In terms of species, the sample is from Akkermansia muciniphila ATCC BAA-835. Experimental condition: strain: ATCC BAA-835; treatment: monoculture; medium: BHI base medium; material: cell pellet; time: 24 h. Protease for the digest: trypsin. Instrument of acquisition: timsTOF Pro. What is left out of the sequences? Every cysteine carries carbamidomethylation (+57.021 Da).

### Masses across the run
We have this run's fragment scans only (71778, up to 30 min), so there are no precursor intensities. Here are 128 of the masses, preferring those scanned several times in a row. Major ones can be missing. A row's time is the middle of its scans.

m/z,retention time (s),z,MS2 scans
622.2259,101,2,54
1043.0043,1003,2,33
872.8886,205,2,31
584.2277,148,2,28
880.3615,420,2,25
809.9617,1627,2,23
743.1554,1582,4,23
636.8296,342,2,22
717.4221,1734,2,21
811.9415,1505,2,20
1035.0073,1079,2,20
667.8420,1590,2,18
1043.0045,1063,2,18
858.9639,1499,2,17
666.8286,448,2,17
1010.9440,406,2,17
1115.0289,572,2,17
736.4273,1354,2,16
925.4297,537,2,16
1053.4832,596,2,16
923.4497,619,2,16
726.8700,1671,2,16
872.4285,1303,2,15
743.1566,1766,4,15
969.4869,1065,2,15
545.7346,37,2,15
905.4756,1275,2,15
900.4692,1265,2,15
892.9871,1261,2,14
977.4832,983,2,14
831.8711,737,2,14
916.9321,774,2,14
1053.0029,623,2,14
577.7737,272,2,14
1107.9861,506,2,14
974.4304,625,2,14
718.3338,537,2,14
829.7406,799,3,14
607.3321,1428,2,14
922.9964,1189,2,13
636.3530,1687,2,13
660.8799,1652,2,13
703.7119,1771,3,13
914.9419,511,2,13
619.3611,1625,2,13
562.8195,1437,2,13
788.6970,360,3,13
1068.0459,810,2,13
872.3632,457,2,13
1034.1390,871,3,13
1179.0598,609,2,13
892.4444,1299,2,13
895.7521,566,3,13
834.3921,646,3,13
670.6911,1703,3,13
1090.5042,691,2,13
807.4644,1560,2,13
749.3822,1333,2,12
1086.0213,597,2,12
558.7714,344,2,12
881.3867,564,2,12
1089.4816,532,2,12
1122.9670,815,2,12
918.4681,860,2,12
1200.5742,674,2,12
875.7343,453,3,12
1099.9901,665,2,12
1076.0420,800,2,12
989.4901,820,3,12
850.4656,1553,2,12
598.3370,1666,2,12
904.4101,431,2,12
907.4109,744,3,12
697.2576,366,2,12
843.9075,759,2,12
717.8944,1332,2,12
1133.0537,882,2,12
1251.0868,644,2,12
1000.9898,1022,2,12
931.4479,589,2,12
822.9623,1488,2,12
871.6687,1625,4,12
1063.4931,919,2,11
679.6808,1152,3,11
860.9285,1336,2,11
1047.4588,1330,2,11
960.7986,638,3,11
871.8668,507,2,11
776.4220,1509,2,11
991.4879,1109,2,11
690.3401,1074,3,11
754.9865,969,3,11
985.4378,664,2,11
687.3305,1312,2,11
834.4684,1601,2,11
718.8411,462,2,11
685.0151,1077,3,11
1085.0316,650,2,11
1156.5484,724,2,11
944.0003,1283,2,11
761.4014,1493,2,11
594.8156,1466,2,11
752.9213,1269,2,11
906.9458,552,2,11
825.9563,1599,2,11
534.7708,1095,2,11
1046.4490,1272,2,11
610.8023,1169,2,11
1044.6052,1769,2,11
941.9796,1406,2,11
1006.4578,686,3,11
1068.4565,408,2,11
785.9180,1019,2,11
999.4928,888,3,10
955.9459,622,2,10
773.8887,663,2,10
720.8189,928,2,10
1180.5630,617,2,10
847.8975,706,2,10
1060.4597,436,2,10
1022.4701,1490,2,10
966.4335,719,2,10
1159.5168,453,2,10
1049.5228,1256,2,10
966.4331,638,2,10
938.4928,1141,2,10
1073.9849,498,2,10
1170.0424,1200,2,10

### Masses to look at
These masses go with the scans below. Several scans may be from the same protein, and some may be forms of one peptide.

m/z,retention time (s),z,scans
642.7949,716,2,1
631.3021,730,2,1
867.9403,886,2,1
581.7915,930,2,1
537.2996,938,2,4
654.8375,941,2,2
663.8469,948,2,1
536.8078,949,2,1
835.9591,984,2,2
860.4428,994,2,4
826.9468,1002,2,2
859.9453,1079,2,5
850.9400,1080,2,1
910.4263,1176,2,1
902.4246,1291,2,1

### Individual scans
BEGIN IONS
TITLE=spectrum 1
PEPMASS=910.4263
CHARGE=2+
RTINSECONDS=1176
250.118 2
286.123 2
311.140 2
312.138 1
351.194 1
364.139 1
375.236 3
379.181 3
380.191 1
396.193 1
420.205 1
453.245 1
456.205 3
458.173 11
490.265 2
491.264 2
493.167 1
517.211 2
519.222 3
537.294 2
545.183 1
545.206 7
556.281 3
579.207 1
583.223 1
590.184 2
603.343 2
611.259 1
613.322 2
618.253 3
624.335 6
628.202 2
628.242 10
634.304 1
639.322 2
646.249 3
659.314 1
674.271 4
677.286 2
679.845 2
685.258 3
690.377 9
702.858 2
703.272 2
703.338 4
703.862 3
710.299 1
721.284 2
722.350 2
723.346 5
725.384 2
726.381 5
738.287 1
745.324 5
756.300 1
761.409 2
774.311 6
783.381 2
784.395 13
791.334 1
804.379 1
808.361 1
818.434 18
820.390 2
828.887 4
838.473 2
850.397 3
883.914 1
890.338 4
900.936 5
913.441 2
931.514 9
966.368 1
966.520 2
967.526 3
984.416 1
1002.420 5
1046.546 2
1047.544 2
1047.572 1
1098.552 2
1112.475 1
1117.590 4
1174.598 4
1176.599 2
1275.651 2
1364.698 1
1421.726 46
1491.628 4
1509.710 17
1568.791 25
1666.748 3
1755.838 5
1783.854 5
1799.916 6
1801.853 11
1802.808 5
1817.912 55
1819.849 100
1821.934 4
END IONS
Possible peptides: {"YFM(ox)STGADLGASLDSLR": "99%"}
From: Outer membrane autotransporter barrel domain protein (Amuc_1283, B2URM3)
Peaks accounted for:
ion	m/z
b2	311.140
y3	375.236
b3	458.173
y4	490.265
a4	517.211
b4	545.206
y5	603.343
b5-H2O	628.242
b5	646.249
b6-H2O	685.258
y6	690.377
b6	703.272
b7-H2O	756.300
y7	761.409
b7	774.311
y8	818.434
y16-NH3++	820.390
y16++	828.887
y9	931.514
b9-H2O	984.416
b9	1002.420
y10	1046.546
y10 isotope	1047.544
b11-H2O	1112.475
y11	1117.590
y12	1174.598
y13	1275.651
y15	1509.710
p	1819.849
Likely co-fragmented peptide: FTFPTQEQLTSYQVK (2+), giving b3 396.193, y5 624.335, b6 722.350, y6 725.384, y8 966.520, y12 1421.726, y13 1568.791

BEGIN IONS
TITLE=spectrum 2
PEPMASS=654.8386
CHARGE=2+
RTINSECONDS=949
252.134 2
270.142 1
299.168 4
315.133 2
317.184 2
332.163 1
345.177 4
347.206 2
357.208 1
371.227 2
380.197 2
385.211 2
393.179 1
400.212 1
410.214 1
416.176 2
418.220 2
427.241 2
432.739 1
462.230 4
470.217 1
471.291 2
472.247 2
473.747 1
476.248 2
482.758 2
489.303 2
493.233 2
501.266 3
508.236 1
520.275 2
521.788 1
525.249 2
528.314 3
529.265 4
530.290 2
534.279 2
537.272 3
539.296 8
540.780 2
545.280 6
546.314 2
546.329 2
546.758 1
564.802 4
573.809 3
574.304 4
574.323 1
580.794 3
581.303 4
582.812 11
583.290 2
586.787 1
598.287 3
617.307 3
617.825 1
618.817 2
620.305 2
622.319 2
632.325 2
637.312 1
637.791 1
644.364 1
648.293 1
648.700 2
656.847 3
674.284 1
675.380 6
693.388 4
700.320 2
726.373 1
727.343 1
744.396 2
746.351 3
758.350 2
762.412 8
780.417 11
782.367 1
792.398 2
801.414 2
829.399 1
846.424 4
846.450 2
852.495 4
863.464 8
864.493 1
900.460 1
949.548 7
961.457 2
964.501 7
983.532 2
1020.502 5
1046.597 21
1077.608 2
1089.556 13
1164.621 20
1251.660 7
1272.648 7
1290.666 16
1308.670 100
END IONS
Possible peptides: {"GSSLTT(-h2o)SFGTQLK": "40%", "GSSLTTS(-h2o)FGTQLK": "40%", "GSSLTTSFGT(-h2o)QLK": "5%"}
Localization is not certain.
From: Outer membrane autotransporter barrel domain protein (Amuc_1283, B2URM3)
Fragments explained for the leading candidate:
ion	m/z
a4	317.184
b4	345.177
y6++	347.206
y3-NH3	371.227
int. SLTT(-h2o)	385.211
int. SFGT	393.179
y4-H2O	471.291
y9-H2O++	473.747
y9++	482.758
y4	489.303
a6	501.266
y5-H2O	528.314
b6	529.265
y10-H2O++	530.290
y10++	539.296
y5	546.329
y11-H2O++	573.809
y11-NH3++	574.304
y11++	582.812
b7-H2O	598.287
y12-NH3++	617.825
y6-H2O	675.380
y6	693.388
y7-H2O	762.412
y7	780.417
y8-NH3	846.424
y8	863.464
y9	964.501
y10	1077.608
y11	1164.621
y12	1251.660

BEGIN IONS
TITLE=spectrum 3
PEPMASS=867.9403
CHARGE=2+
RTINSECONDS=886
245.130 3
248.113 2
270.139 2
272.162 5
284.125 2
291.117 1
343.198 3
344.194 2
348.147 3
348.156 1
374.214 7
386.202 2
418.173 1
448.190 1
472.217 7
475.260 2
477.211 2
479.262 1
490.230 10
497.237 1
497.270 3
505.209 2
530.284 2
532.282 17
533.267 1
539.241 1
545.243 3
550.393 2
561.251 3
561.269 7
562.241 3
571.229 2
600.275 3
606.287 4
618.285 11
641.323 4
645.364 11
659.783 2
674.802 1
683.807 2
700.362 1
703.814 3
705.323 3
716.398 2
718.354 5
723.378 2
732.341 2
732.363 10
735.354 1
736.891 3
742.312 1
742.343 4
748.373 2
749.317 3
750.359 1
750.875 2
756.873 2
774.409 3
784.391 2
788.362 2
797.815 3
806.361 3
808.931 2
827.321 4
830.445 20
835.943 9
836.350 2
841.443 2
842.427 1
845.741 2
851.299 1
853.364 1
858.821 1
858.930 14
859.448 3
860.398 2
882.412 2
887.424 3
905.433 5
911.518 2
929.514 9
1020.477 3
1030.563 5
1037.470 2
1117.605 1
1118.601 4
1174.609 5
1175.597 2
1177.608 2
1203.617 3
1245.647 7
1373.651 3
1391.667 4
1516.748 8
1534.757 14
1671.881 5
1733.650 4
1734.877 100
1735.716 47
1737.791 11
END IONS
Possible peptides: {"SLAAM(ox)AGSTVNALGTAQR": "99%"}
From: a variant or close relative of Outer membrane autotransporter barrel domain protein (Amuc_1283, B2URM3)
Peaks accounted for:
ion	m/z
b3	272.162
b4	343.198
y3	374.214
int. TVNA	386.202
b5-H2O	472.217
y4	475.260
b5	490.230
b6-CH4SO	497.270
y5	532.282
b6	561.269
b7-H2O	600.275
b7	618.285
b8-CH4SO	641.323
y6	645.364
y15-CH4SO++	700.362
b8	705.323
y7	716.398
y15++	732.363
b9-H2O	788.362
b9	806.361
y8	830.445
p-CH4SO++	835.943
b10-CH4SO	841.443
p-H2O++	858.930
b10-H2O	887.424
b10	905.433
y9	929.514
y10	1030.563
y11	1117.605
y12	1174.609
y13	1245.647
y16-H2O	1516.748
y16	1534.757
p	1734.877

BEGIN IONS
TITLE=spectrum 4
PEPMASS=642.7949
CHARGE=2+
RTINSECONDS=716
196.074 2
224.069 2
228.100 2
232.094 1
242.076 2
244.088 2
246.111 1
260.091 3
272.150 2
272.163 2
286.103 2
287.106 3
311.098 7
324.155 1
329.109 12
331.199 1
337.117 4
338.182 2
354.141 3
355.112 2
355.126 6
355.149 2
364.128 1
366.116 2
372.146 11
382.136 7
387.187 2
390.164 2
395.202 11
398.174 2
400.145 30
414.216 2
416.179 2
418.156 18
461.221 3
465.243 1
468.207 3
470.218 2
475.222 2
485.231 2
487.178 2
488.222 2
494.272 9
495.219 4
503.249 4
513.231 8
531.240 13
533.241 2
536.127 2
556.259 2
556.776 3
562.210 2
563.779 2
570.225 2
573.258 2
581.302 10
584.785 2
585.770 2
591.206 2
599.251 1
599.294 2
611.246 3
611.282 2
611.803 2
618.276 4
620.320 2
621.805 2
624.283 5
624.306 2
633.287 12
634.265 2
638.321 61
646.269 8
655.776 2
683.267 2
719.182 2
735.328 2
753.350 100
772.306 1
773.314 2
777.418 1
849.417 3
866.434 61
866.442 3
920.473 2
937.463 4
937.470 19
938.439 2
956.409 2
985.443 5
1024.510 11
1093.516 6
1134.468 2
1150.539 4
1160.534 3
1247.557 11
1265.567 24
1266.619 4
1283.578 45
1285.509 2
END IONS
Possible peptides: {"DGSSSVNGSVGYR": "99%"}
From: a variant or close relative of Outer membrane autotransporter barrel domain protein (Amuc_1283, B2URM3)
Peaks accounted for:
ion	m/z
a3	232.094
b3-H2O	242.076
b3	260.091
b4-H2O	329.109
y2	338.182
y3	395.202
y9-NH3++	461.221
y4	494.272
y11++	556.776
y5	581.302
y6-H2O	620.320
y6	638.321
y7-NH3	735.328
b9-H2O	773.314
y9-H2O	920.473

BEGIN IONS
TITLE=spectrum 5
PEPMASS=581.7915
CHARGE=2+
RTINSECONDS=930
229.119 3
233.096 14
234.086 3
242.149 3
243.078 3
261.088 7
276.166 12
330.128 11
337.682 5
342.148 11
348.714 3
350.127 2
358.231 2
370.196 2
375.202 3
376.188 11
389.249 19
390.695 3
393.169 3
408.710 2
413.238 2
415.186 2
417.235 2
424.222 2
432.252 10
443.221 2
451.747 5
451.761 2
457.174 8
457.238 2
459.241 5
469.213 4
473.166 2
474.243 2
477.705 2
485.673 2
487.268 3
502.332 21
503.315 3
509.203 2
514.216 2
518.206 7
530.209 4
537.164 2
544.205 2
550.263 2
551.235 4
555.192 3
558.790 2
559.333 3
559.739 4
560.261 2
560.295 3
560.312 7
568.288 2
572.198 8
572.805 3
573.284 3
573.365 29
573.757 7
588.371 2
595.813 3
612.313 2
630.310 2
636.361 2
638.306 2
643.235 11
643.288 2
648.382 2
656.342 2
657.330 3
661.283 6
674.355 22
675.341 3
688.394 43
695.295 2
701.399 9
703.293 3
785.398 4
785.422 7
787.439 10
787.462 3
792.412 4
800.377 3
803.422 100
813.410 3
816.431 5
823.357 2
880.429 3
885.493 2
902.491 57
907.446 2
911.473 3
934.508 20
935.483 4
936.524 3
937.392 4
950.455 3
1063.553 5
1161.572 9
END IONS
Possible peptides: {"EMVDDALITR": "99%"}
From: Outer membrane autotransporter barrel domain protein (Amuc_1283, B2URM3)
Peaks accounted for:
ion	m/z
a2	233.096
b2-H2O	243.078
b2	261.088
y2	276.166
int. VDD	330.128
b3-H2O	342.148
y3	389.249
int. DALI	413.238
y8++	451.747
b4-H2O	457.174
y4	502.332
b5-H2O	572.198
y5	573.365
b6-H2O	643.235
y6	688.394
y7	803.422
y8	902.491

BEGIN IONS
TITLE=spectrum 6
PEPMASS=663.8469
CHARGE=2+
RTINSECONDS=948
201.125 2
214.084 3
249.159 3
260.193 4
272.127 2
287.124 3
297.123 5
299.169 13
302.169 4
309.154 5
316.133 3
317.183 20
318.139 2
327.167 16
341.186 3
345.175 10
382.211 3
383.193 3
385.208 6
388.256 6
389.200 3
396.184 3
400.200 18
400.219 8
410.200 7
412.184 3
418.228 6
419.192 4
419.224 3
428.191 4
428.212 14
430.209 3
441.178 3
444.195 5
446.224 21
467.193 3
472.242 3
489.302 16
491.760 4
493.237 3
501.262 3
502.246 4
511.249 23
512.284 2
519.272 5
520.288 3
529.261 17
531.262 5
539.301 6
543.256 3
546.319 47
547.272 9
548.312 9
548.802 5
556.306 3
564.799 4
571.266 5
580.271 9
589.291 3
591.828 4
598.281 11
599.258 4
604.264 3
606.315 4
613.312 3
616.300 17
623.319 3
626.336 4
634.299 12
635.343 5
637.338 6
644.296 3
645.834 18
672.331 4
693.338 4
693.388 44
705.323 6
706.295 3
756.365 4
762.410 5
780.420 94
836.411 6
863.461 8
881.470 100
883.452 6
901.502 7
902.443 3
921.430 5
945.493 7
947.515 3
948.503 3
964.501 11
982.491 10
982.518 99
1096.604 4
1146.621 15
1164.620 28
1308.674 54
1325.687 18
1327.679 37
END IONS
Possible peptides: {"GSSLTTSFGTQLK": "99%"}
From: Outer membrane autotransporter barrel domain protein (Amuc_1283, B2URM3)
Peaks accounted for:
ion	m/z
b3-H2O	214.084
y2	260.193
int. SLT	302.169
a4	317.183
b4-H2O	327.167
b4	345.175
y3	388.256
int. SSLT	389.200
int. GTQL	400.219
a5	418.228
b5-H2O	428.212
b5	446.224
y4	489.302
y9++	491.760
b6-H2O	529.261
y10-H2O++	539.301
y5	546.319
b6	547.272
y10++	548.312
y11++	591.828
b7-H2O	616.300
y12-H2O++	626.336
b7	634.299
y12++	635.343
y6	693.388
y7-H2O	762.410
y7	780.420
y8-H2O	863.461
y8	881.470
b10-H2O	921.430
y9-H2O	964.501
y9	982.518
y11-H2O	1164.620

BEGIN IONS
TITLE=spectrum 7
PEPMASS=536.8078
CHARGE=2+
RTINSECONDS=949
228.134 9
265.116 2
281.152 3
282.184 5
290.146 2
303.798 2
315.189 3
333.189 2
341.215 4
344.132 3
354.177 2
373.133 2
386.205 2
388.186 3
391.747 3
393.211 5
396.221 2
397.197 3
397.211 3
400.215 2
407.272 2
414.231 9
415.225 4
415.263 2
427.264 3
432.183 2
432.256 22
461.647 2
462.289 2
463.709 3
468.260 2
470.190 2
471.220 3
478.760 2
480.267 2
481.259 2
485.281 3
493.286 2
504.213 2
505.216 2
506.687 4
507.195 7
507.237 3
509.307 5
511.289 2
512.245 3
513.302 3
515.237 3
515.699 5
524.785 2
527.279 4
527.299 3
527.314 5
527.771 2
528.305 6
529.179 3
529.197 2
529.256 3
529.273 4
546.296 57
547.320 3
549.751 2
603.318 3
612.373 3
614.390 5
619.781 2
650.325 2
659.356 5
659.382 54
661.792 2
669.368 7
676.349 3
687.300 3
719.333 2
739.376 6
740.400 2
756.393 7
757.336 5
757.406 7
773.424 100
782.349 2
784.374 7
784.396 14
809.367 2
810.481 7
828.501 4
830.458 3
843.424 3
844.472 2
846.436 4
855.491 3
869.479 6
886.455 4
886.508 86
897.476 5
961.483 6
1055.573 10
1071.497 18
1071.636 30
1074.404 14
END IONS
Possible peptides: {"SVLNLNGVTR": "99%"}
From: a variant or close relative of Outer membrane autotransporter barrel domain protein (Amuc_1283, B2URM3)
Peaks accounted for:
ion	m/z
int. LN	228.134
b3-H2O	282.184
int. LNL	341.215
b4-H2O	396.221
b4-NH3	397.211
b4	414.231
y4-NH3	415.225
y4	432.256
y9++	493.286
b5-H2O	509.307
b5	527.314
y5-NH3	529.273
y5	546.296
y6	659.382
y7-NH3	756.393
y7	773.424
y8-NH3	869.479
y8	886.508

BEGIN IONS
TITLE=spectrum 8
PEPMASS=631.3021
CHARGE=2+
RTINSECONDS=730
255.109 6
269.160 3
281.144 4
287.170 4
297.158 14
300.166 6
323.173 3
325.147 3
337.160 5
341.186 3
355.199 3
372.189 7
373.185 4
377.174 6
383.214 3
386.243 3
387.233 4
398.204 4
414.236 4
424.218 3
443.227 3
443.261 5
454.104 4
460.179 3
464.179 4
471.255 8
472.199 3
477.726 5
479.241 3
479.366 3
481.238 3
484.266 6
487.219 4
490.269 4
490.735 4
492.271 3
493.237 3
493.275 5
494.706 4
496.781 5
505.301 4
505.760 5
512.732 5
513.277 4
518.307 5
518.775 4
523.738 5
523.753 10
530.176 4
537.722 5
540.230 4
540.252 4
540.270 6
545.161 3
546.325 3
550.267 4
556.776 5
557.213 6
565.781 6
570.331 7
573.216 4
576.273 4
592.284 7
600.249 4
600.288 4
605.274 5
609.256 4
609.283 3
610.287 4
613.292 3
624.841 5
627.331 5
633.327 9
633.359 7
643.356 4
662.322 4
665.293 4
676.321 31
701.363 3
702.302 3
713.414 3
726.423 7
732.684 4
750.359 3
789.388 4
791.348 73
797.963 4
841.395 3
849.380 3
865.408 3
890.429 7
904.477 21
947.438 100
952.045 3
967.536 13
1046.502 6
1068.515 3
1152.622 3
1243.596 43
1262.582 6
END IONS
Possible peptides: {"GGTVGVDADLSDR": "99%"}
From: a variant or close relative of Outer membrane autotransporter barrel domain protein (Amuc_1283, B2URM3)
Peaks accounted for:
ion	m/z
b4-H2O	297.158
b5	372.189
y3	377.174
a6	443.261
b6	471.255
y4	490.269
y10++	523.753
y5	605.274
y6	676.321
y7	791.348
y8	890.429
y9	947.438
y10	1046.502

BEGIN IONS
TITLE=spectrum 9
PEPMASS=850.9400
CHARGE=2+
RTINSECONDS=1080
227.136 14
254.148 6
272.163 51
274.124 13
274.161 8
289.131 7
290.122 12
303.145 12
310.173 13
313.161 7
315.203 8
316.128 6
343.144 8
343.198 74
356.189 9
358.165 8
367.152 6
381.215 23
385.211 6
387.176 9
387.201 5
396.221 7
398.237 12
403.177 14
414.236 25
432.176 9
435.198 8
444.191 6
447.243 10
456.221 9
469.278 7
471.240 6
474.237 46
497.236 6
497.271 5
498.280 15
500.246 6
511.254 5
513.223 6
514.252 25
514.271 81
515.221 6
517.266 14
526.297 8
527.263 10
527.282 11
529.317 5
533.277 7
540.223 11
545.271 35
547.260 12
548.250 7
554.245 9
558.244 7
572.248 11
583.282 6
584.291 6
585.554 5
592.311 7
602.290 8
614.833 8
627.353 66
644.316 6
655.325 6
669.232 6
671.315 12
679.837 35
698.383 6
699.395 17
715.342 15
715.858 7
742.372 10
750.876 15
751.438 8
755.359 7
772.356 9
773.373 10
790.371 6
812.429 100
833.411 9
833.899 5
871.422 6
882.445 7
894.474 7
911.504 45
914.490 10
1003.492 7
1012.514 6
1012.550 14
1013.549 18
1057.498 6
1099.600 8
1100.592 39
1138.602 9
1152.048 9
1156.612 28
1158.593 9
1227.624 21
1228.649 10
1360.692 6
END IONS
Possible peptides: {"SLAAMAGSTVNALGT(-h2o)AQR": "80%"}
From: a variant or close relative of Outer membrane autotransporter barrel domain protein (Amuc_1283, B2URM3), if the peptide is right
Peaks accounted for:
ion	m/z
b3-H2O	254.148
b3	272.163
a4	315.203
b4	343.198
int. NALG	356.189
int. LAAM	387.201
int. VNAL	398.237
y9-H2O++	447.243
b5-H2O	456.221
b5	474.237
y5-NH3	497.236
y5	514.271
b6-H2O	527.263
b6	545.271
b7-H2O	584.291
b7	602.290
y6	627.353
b8-H2O	671.315
y14++	679.837
y7	698.383
y16-NH3++	742.372
y16++	750.876
b9-H2O	772.356
b9	790.371
y8	812.429
b10-H2O	871.422
y9-NH3	894.474
y9	911.504
b11	1003.492
y10	1012.550
b12-NH3	1057.498
y11	1099.600
y12-H2O	1138.602
y12	1156.612
y13	1227.624

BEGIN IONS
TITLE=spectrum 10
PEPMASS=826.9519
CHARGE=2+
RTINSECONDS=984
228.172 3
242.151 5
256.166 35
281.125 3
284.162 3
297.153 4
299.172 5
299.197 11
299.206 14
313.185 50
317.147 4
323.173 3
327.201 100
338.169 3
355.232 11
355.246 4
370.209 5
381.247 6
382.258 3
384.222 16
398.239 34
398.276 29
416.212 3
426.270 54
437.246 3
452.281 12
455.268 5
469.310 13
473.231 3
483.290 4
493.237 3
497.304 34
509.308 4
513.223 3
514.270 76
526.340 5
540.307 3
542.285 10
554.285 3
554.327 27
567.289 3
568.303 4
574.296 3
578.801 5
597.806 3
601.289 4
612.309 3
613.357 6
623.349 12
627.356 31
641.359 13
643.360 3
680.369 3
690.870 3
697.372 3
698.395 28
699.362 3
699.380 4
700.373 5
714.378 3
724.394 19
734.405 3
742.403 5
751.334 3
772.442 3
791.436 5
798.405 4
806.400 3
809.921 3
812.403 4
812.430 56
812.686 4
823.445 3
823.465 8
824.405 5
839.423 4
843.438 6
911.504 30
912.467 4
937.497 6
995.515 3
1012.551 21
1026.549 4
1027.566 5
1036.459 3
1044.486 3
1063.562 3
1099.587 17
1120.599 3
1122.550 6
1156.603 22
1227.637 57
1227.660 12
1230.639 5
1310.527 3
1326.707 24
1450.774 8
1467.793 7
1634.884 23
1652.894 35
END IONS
Possible peptides: {"ALAAVAGSTVNALGT(-h2o)AQR": "85%"}
From: a variant or close relative of Outer membrane autotransporter barrel domain protein (Amuc_1283, B2URM3)
Peaks accounted for:
ion	m/z
a3	228.172
int. AAV	242.151
b3	256.166
int. NAL	299.172
a4	299.206
int. AAVA	313.185
int. AGST	317.147
b4	327.201
int. LAAV	355.232
int. VNAL	398.239
a5	398.276
b5	426.270
a6	469.310
b6	497.304
y5	514.270
b7	554.327
y12++	578.801
b8-H2O	623.349
y6	627.356
b8	641.359
y15-NH3++	690.870
y7	698.395
y15++	699.380
b9-H2O	724.394
b9	742.403
y17++	791.436
y8	812.430
b10-H2O	823.465
y9	911.504
b11-H2O	937.497
y10-NH3	995.515
y10	1012.551
b12	1026.549
y11	1099.587
y12	1156.603
y13	1227.637
y14	1326.707
y16-H2O	1450.774
p	1652.894

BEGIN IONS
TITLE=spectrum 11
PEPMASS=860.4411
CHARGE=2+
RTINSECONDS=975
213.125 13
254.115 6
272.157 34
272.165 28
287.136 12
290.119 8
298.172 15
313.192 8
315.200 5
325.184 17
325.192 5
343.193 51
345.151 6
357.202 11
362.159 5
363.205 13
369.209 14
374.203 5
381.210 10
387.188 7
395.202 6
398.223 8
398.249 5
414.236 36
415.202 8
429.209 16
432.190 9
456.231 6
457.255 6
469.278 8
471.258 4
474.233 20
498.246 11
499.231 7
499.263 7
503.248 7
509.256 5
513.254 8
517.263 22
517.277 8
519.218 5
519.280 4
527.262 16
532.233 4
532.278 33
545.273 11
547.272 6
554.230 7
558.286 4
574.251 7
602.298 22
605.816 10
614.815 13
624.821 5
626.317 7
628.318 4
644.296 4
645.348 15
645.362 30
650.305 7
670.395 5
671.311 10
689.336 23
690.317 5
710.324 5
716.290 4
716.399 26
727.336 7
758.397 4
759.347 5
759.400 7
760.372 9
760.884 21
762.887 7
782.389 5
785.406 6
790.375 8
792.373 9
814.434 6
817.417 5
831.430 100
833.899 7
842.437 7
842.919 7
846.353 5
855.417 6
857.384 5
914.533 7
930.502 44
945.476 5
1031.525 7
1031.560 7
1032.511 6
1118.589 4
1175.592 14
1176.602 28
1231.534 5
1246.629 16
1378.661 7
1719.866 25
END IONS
Compared with scan 3, this peptide measures about 15.00 Da lighter. The peaks in common include scan 3's b3, b4, y5, y6 and y7.
Possible peptides: {"SLAAMAGSTVN(deam)ALGTAQR": "90%"}
From: a variant or close relative of Outer membrane autotransporter barrel domain protein (Amuc_1283, B2URM3)
Peaks accounted for:
ion	m/z
b3	272.157
a4	315.200
b4-H2O	325.184
b4	343.193
b5-H2O	456.231
y4-H2O	457.255
b5	474.233
a6	517.277
b6-H2O	527.262
y5	532.278
b6	545.273
b7	602.298
y13-H2O++	614.815
y6	645.362
b8-H2O	671.311
b8	689.336
y7	716.399
y16++	760.372
b9	790.375
y8	831.430
y9	930.502
y10	1031.560
y11	1118.589
y12	1175.592
y13	1246.629
p	1719.866

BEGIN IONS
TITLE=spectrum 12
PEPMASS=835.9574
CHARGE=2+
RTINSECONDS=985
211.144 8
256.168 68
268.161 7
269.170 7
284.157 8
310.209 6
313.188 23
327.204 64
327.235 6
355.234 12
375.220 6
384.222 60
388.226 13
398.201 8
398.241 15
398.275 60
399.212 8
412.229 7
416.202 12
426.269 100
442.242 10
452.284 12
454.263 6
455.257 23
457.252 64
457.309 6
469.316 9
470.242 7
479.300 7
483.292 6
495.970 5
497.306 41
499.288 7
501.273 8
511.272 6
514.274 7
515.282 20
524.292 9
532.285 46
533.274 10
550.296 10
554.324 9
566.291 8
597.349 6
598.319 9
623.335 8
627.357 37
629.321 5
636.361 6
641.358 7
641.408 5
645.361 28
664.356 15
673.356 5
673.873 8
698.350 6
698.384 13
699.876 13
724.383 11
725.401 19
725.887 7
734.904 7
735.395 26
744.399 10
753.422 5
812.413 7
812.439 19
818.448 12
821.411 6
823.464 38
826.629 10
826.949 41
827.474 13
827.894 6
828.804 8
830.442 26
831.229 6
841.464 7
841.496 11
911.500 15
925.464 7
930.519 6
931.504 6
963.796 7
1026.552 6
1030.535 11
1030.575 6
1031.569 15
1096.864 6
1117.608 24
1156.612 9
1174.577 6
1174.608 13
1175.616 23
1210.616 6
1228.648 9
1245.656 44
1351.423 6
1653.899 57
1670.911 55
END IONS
Relative to scan 10, the neutral mass is about 18.01 Da heavier. The peaks in common include that scan's b3, b4, b5, b6, b7, b8 and b12. Shifted by that mass: that scan's y5 to 532.285, y6 to 645.361, y8 to 830.442, y10 to 1030.575, y11 to 1117.608.
Possible peptides: {"ALAAVAGSTVNALGTAQR": "99%"}
From: a variant or close relative of Outer membrane autotransporter barrel domain protein (Amuc_1283, B2URM3)
Peaks accounted for:
ion	m/z
b3	256.168
int. AAVA	313.188
b4	327.204
int. LAAV	355.234
int. VNAL	398.241
a5	398.275
b5	426.269
y4-H2O	457.252
b6-H2O	479.300
b6	497.306
y5-H2O	514.274
y5	532.285
y11-H2O++	550.296
b7	554.324
y13++	623.335
y6-H2O	627.357
b8	641.358
y6	645.361
y14-NH3++	664.356
y7-H2O	698.384
y15-NH3++	699.876
y16-H2O++	734.904
y16-NH3++	735.395
y8-H2O	812.439
b10-H2O	823.464
p-H2O++	826.949
y8	830.442
b10	841.464
y9-H2O	911.500
b12	1026.552
y10	1030.575
y11	1117.608
y12-H2O	1156.612
y12	1174.608
y13-NH3	1228.648
y13	1245.656
p	1670.911

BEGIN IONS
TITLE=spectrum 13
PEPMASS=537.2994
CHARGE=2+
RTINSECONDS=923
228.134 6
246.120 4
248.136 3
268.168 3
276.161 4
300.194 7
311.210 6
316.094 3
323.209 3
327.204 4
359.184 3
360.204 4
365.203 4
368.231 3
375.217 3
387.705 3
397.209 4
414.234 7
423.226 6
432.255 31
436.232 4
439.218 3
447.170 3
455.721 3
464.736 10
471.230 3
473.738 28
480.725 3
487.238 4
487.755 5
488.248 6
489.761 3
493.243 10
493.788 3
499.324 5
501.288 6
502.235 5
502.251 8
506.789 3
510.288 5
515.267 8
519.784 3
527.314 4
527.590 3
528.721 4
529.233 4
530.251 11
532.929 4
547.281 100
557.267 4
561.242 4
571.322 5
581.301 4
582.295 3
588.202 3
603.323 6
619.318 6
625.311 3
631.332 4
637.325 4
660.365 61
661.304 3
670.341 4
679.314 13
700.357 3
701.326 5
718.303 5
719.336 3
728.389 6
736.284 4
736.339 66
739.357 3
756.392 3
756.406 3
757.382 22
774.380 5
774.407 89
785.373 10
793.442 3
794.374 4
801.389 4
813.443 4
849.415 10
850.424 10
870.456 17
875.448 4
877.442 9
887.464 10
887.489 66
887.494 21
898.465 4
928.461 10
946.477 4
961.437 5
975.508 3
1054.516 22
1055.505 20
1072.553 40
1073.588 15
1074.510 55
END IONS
Relative to scan 7, the neutral mass is about 0.98 Da heavier. Shared peaks include that scan's b4, b5 and y4. Moved by the same mass, divided by the ion's charge: scan 7's y5 to 547.281, y6 to 660.365, y7 to 774.407, y8 to 887.494, y9++ to 493.788.
Possible peptides: {"SVLNLN(deam)GVTR": "99%"}
From: a variant or close relative of Outer membrane autotransporter barrel domain protein (Amuc_1283, B2URM3)
Peaks accounted for:
ion	m/z
y2	276.161
b3	300.194
int. VLN	327.204
y7++	387.705
b4-NH3	397.209
b4	414.234
y4	432.255
y9++	493.788
a5	499.324
b5-NH3	510.288
b5	527.314
y5-NH3	530.251
y5	547.281
b6-NH3	625.311
y6	660.365
y7-H2O	756.406
y7-NH3	757.382
y7	774.407
y8-NH3	870.456
y8	887.494
p	1073.588

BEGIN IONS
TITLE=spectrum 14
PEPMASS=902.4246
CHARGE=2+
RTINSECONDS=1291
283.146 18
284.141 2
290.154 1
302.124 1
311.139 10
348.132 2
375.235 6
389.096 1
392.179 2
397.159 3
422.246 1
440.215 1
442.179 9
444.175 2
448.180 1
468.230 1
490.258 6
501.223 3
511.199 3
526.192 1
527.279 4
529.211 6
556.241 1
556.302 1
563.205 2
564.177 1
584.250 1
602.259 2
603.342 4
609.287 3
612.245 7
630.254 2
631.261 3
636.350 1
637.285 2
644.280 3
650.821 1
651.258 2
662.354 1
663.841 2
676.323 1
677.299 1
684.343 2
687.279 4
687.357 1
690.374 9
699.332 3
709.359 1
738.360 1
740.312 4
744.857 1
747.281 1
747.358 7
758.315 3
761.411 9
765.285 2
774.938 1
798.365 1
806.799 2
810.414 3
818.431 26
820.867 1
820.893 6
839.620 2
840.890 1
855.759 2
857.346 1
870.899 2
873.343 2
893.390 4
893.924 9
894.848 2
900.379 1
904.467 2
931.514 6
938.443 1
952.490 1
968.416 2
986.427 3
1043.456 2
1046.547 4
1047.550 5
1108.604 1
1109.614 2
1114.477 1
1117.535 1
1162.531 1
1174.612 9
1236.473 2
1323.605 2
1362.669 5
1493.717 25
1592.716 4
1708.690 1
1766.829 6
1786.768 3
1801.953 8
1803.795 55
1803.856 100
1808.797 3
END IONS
Relative to scan 1, the neutral mass is about 16.00 Da lighter. The peaks in common include scan 1's y4, y5, y6, y7, y8, y9, y10 and y12. Shifted by that mass: that scan's b3 to 442.179, b4 to 529.211, b5 to 630.254, b6 to 687.279, b7 to 758.315.
Possible peptides: {"YFMSTGADLGASLDSLR": "90%"}
From: Outer membrane autotransporter barrel domain protein (Amuc_1283, B2URM3)
Peaks accounted for:
ion	m/z
a2	283.146
b2	311.139
y3	375.235
b3	442.179
y4	490.258
b4-H2O	511.199
b4	529.211
a5	602.259
y5	603.342
b5-H2O	612.245
b5	630.254
b6	687.279
y6	690.374
y15-H2O++	738.360
b7-H2O	740.312
y15++	747.358
b7	758.315
y7	761.411
y8	818.431
y16++	820.893
b8	873.343
p-NH3++	893.924
y9	931.514
b9-H2O	968.416
b9	986.427
b10	1043.456
y10	1046.547
y10 isotope	1047.550
b11	1114.477
y12	1174.612
y14	1362.669
y15	1493.717
p	1803.856

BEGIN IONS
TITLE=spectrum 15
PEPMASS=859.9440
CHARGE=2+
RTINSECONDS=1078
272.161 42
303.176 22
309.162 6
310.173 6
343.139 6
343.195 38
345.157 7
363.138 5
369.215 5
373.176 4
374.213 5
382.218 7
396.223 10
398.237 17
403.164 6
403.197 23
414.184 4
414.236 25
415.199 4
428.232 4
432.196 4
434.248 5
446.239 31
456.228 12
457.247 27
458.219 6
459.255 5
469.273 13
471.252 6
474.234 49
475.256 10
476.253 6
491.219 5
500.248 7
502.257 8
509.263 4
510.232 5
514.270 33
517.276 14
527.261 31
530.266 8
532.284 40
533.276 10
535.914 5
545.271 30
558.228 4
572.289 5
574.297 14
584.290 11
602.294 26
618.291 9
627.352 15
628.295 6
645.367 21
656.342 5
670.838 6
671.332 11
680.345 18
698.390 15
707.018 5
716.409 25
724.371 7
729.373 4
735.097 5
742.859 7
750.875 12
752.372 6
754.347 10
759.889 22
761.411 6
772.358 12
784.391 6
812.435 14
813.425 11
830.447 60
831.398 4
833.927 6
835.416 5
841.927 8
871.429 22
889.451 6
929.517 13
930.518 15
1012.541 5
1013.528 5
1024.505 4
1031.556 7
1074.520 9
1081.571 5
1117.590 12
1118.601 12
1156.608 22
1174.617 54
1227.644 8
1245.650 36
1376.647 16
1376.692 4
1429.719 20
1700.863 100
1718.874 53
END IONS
Relative to scan 11, the neutral mass is about 0.99 Da lighter. Recurring here: that scan's b3, b4, b5, b6, b7, y5, y6 and y7. Shifted by that mass: scan 11's y8 to 830.447, y9 to 929.517, y11 to 1117.590, y12 to 1174.617, y13 to 1245.650.
Possible peptides: {"SLAAMAGSTVNALGTAQR": "99%"}
From: a variant or close relative of Outer membrane autotransporter barrel domain protein (Amuc_1283, B2URM3)
Peaks accounted for:
ion	m/z
b3	272.161
y2	303.176
b4	343.195
int. AAMA	345.157
y3	374.213
int. VNAL	398.237
a5	446.239
b5-H2O	456.228
y4-H2O	457.247
b5	474.234
y4	475.256
y5-H2O	514.270
a6	517.276
b6-H2O	527.261
y5	532.284
b6	545.271
a7	574.297
b7-H2O	584.290
b7	602.294
y6-H2O	627.352
y6	645.367
y14-NH3++	680.345
y7-H2O	698.390
y7	716.409
y15++	724.371
y16-H2O++	750.875
y16++	759.889
b9-H2O	772.358
y8-H2O	812.435
y8-NH3	813.425
y8	830.447
b10-H2O	871.429
b10	889.451
y9	929.517
y9 isotope	930.518
y10-H2O	1012.541
y10-NH3	1013.528
b12	1074.520
y11	1117.590
y11 isotope	1118.601
y12-H2O	1156.608
y12	1174.617
y13-H2O	1227.644
y13	1245.650
y14	1376.692
y15-H2O	1429.719
p	1718.874

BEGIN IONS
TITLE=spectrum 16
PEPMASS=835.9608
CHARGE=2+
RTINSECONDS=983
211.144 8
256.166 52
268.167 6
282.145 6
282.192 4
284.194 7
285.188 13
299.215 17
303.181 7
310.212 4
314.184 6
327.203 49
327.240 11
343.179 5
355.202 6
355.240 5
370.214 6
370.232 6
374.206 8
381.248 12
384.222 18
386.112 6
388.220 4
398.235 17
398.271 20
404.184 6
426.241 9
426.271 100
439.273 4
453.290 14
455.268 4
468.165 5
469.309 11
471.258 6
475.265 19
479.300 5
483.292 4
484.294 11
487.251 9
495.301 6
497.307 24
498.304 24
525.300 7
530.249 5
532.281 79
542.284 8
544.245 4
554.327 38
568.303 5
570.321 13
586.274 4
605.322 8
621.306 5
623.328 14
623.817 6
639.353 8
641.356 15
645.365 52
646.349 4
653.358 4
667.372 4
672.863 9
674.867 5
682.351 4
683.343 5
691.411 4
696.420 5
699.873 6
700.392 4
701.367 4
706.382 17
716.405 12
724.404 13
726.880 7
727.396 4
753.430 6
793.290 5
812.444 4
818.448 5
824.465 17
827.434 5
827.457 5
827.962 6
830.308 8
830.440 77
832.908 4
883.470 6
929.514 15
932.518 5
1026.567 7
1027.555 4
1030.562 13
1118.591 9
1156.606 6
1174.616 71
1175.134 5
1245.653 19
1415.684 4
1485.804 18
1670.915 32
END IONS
The same precursor as scan 12 and at about the same time. The peaks in common include that scan's b12, y5, y6, y8, y10, y12, y13 and y13++.
Possible peptides: {"ALAAVAGSTVNALGTAQR": "99%"}
From: a variant or close relative of Outer membrane autotransporter barrel domain protein (Amuc_1283, B2URM3)
Peaks accounted for:
ion	m/z
b3	256.166
y2	303.181
b4	327.203
b5	426.271
a6	469.309
y4	475.265
b6-H2O	479.300
b6	497.307
y5	532.281
b7	554.327
y13++	623.328
b8	641.356
y6	645.365
y14++	672.863
y15-NH3++	699.873
y7	716.405
b9-H2O	724.404
y8-H2O	812.444
p-NH3++	827.457
p-NH3++ isotope	827.962
y8	830.440
y9	929.514
b12	1026.567
y10	1030.562
y12-H2O	1156.606
y12	1174.616
y13	1245.653
p	1670.915

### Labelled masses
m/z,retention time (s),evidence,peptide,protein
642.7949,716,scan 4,DGSSSVNGSVGYR,a variant or close relative of Outer membrane autotransporter barrel domain protein (B2URM3)
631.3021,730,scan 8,GGTVGVDADLSDR,a variant or close relative of Outer membrane autotransporter barrel domain protein (B2URM3)
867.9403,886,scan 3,SLAAM(ox)AGSTVNALGTAQR,a variant or close relative of Outer membrane autotransporter barrel domain protein (B2URM3)
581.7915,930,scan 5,EMVDDALITR,Outer membrane autotransporter barrel domain protein (B2URM3)
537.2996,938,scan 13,SVLNLN(deam)GVTR,a variant or close relative of Outer membrane autotransporter barrel domain protein (B2URM3)
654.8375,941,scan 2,GSSLTT(-h2o)SFGTQLK (site uncertain),Outer membrane autotransporter barrel domain protein (B2URM3)
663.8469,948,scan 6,GSSLTTSFGTQLK,Outer membrane autotransporter barrel domain protein (B2URM3)
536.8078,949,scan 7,SVLNLNGVTR,a variant or close relative of Outer membrane autotransporter barrel domain protein (B2URM3)
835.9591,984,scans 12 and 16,ALAAVAGSTVNALGTAQR,a variant or close relative of Outer membrane autotransporter barrel domain protein (B2URM3)
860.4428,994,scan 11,SLAAMAGSTVN(deam)ALGTAQR,a variant or close relative of Outer membrane autotransporter barrel domain protein (B2URM3)
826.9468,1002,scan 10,ALAAVAGSTVNALGT(-h2o)AQR,a variant or close relative of Outer membrane autotransporter barrel domain protein (B2URM3)
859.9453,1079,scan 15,SLAAMAGSTVNALGTAQR,a variant or close relative of Outer membrane autotransporter barrel domain protein (B2URM3)
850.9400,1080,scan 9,SLAAMAGSTVNALGT(-h2o)AQR (uncertain),"a variant or close relative of Outer membrane autotransporter barrel domain protein (B2URM3), if the peptide is right"
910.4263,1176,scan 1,YFM(ox)STGADLGASLDSLR,Outer membrane autotransporter barrel domain protein (B2URM3)
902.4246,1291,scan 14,YFMSTGADLGASLDSLR,Outer membrane autotransporter barrel domain protein (B2URM3)

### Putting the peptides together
- Scans 1, 2, 3, 4, 5, 6, 7, 8, 10, 11, 12, 13, 14, 15 and 16: 8 peptides of Outer membrane autotransporter barrel domain protein (Amuc_1283, B2URM3) or of its close relatives. Scan 9 may belong here too.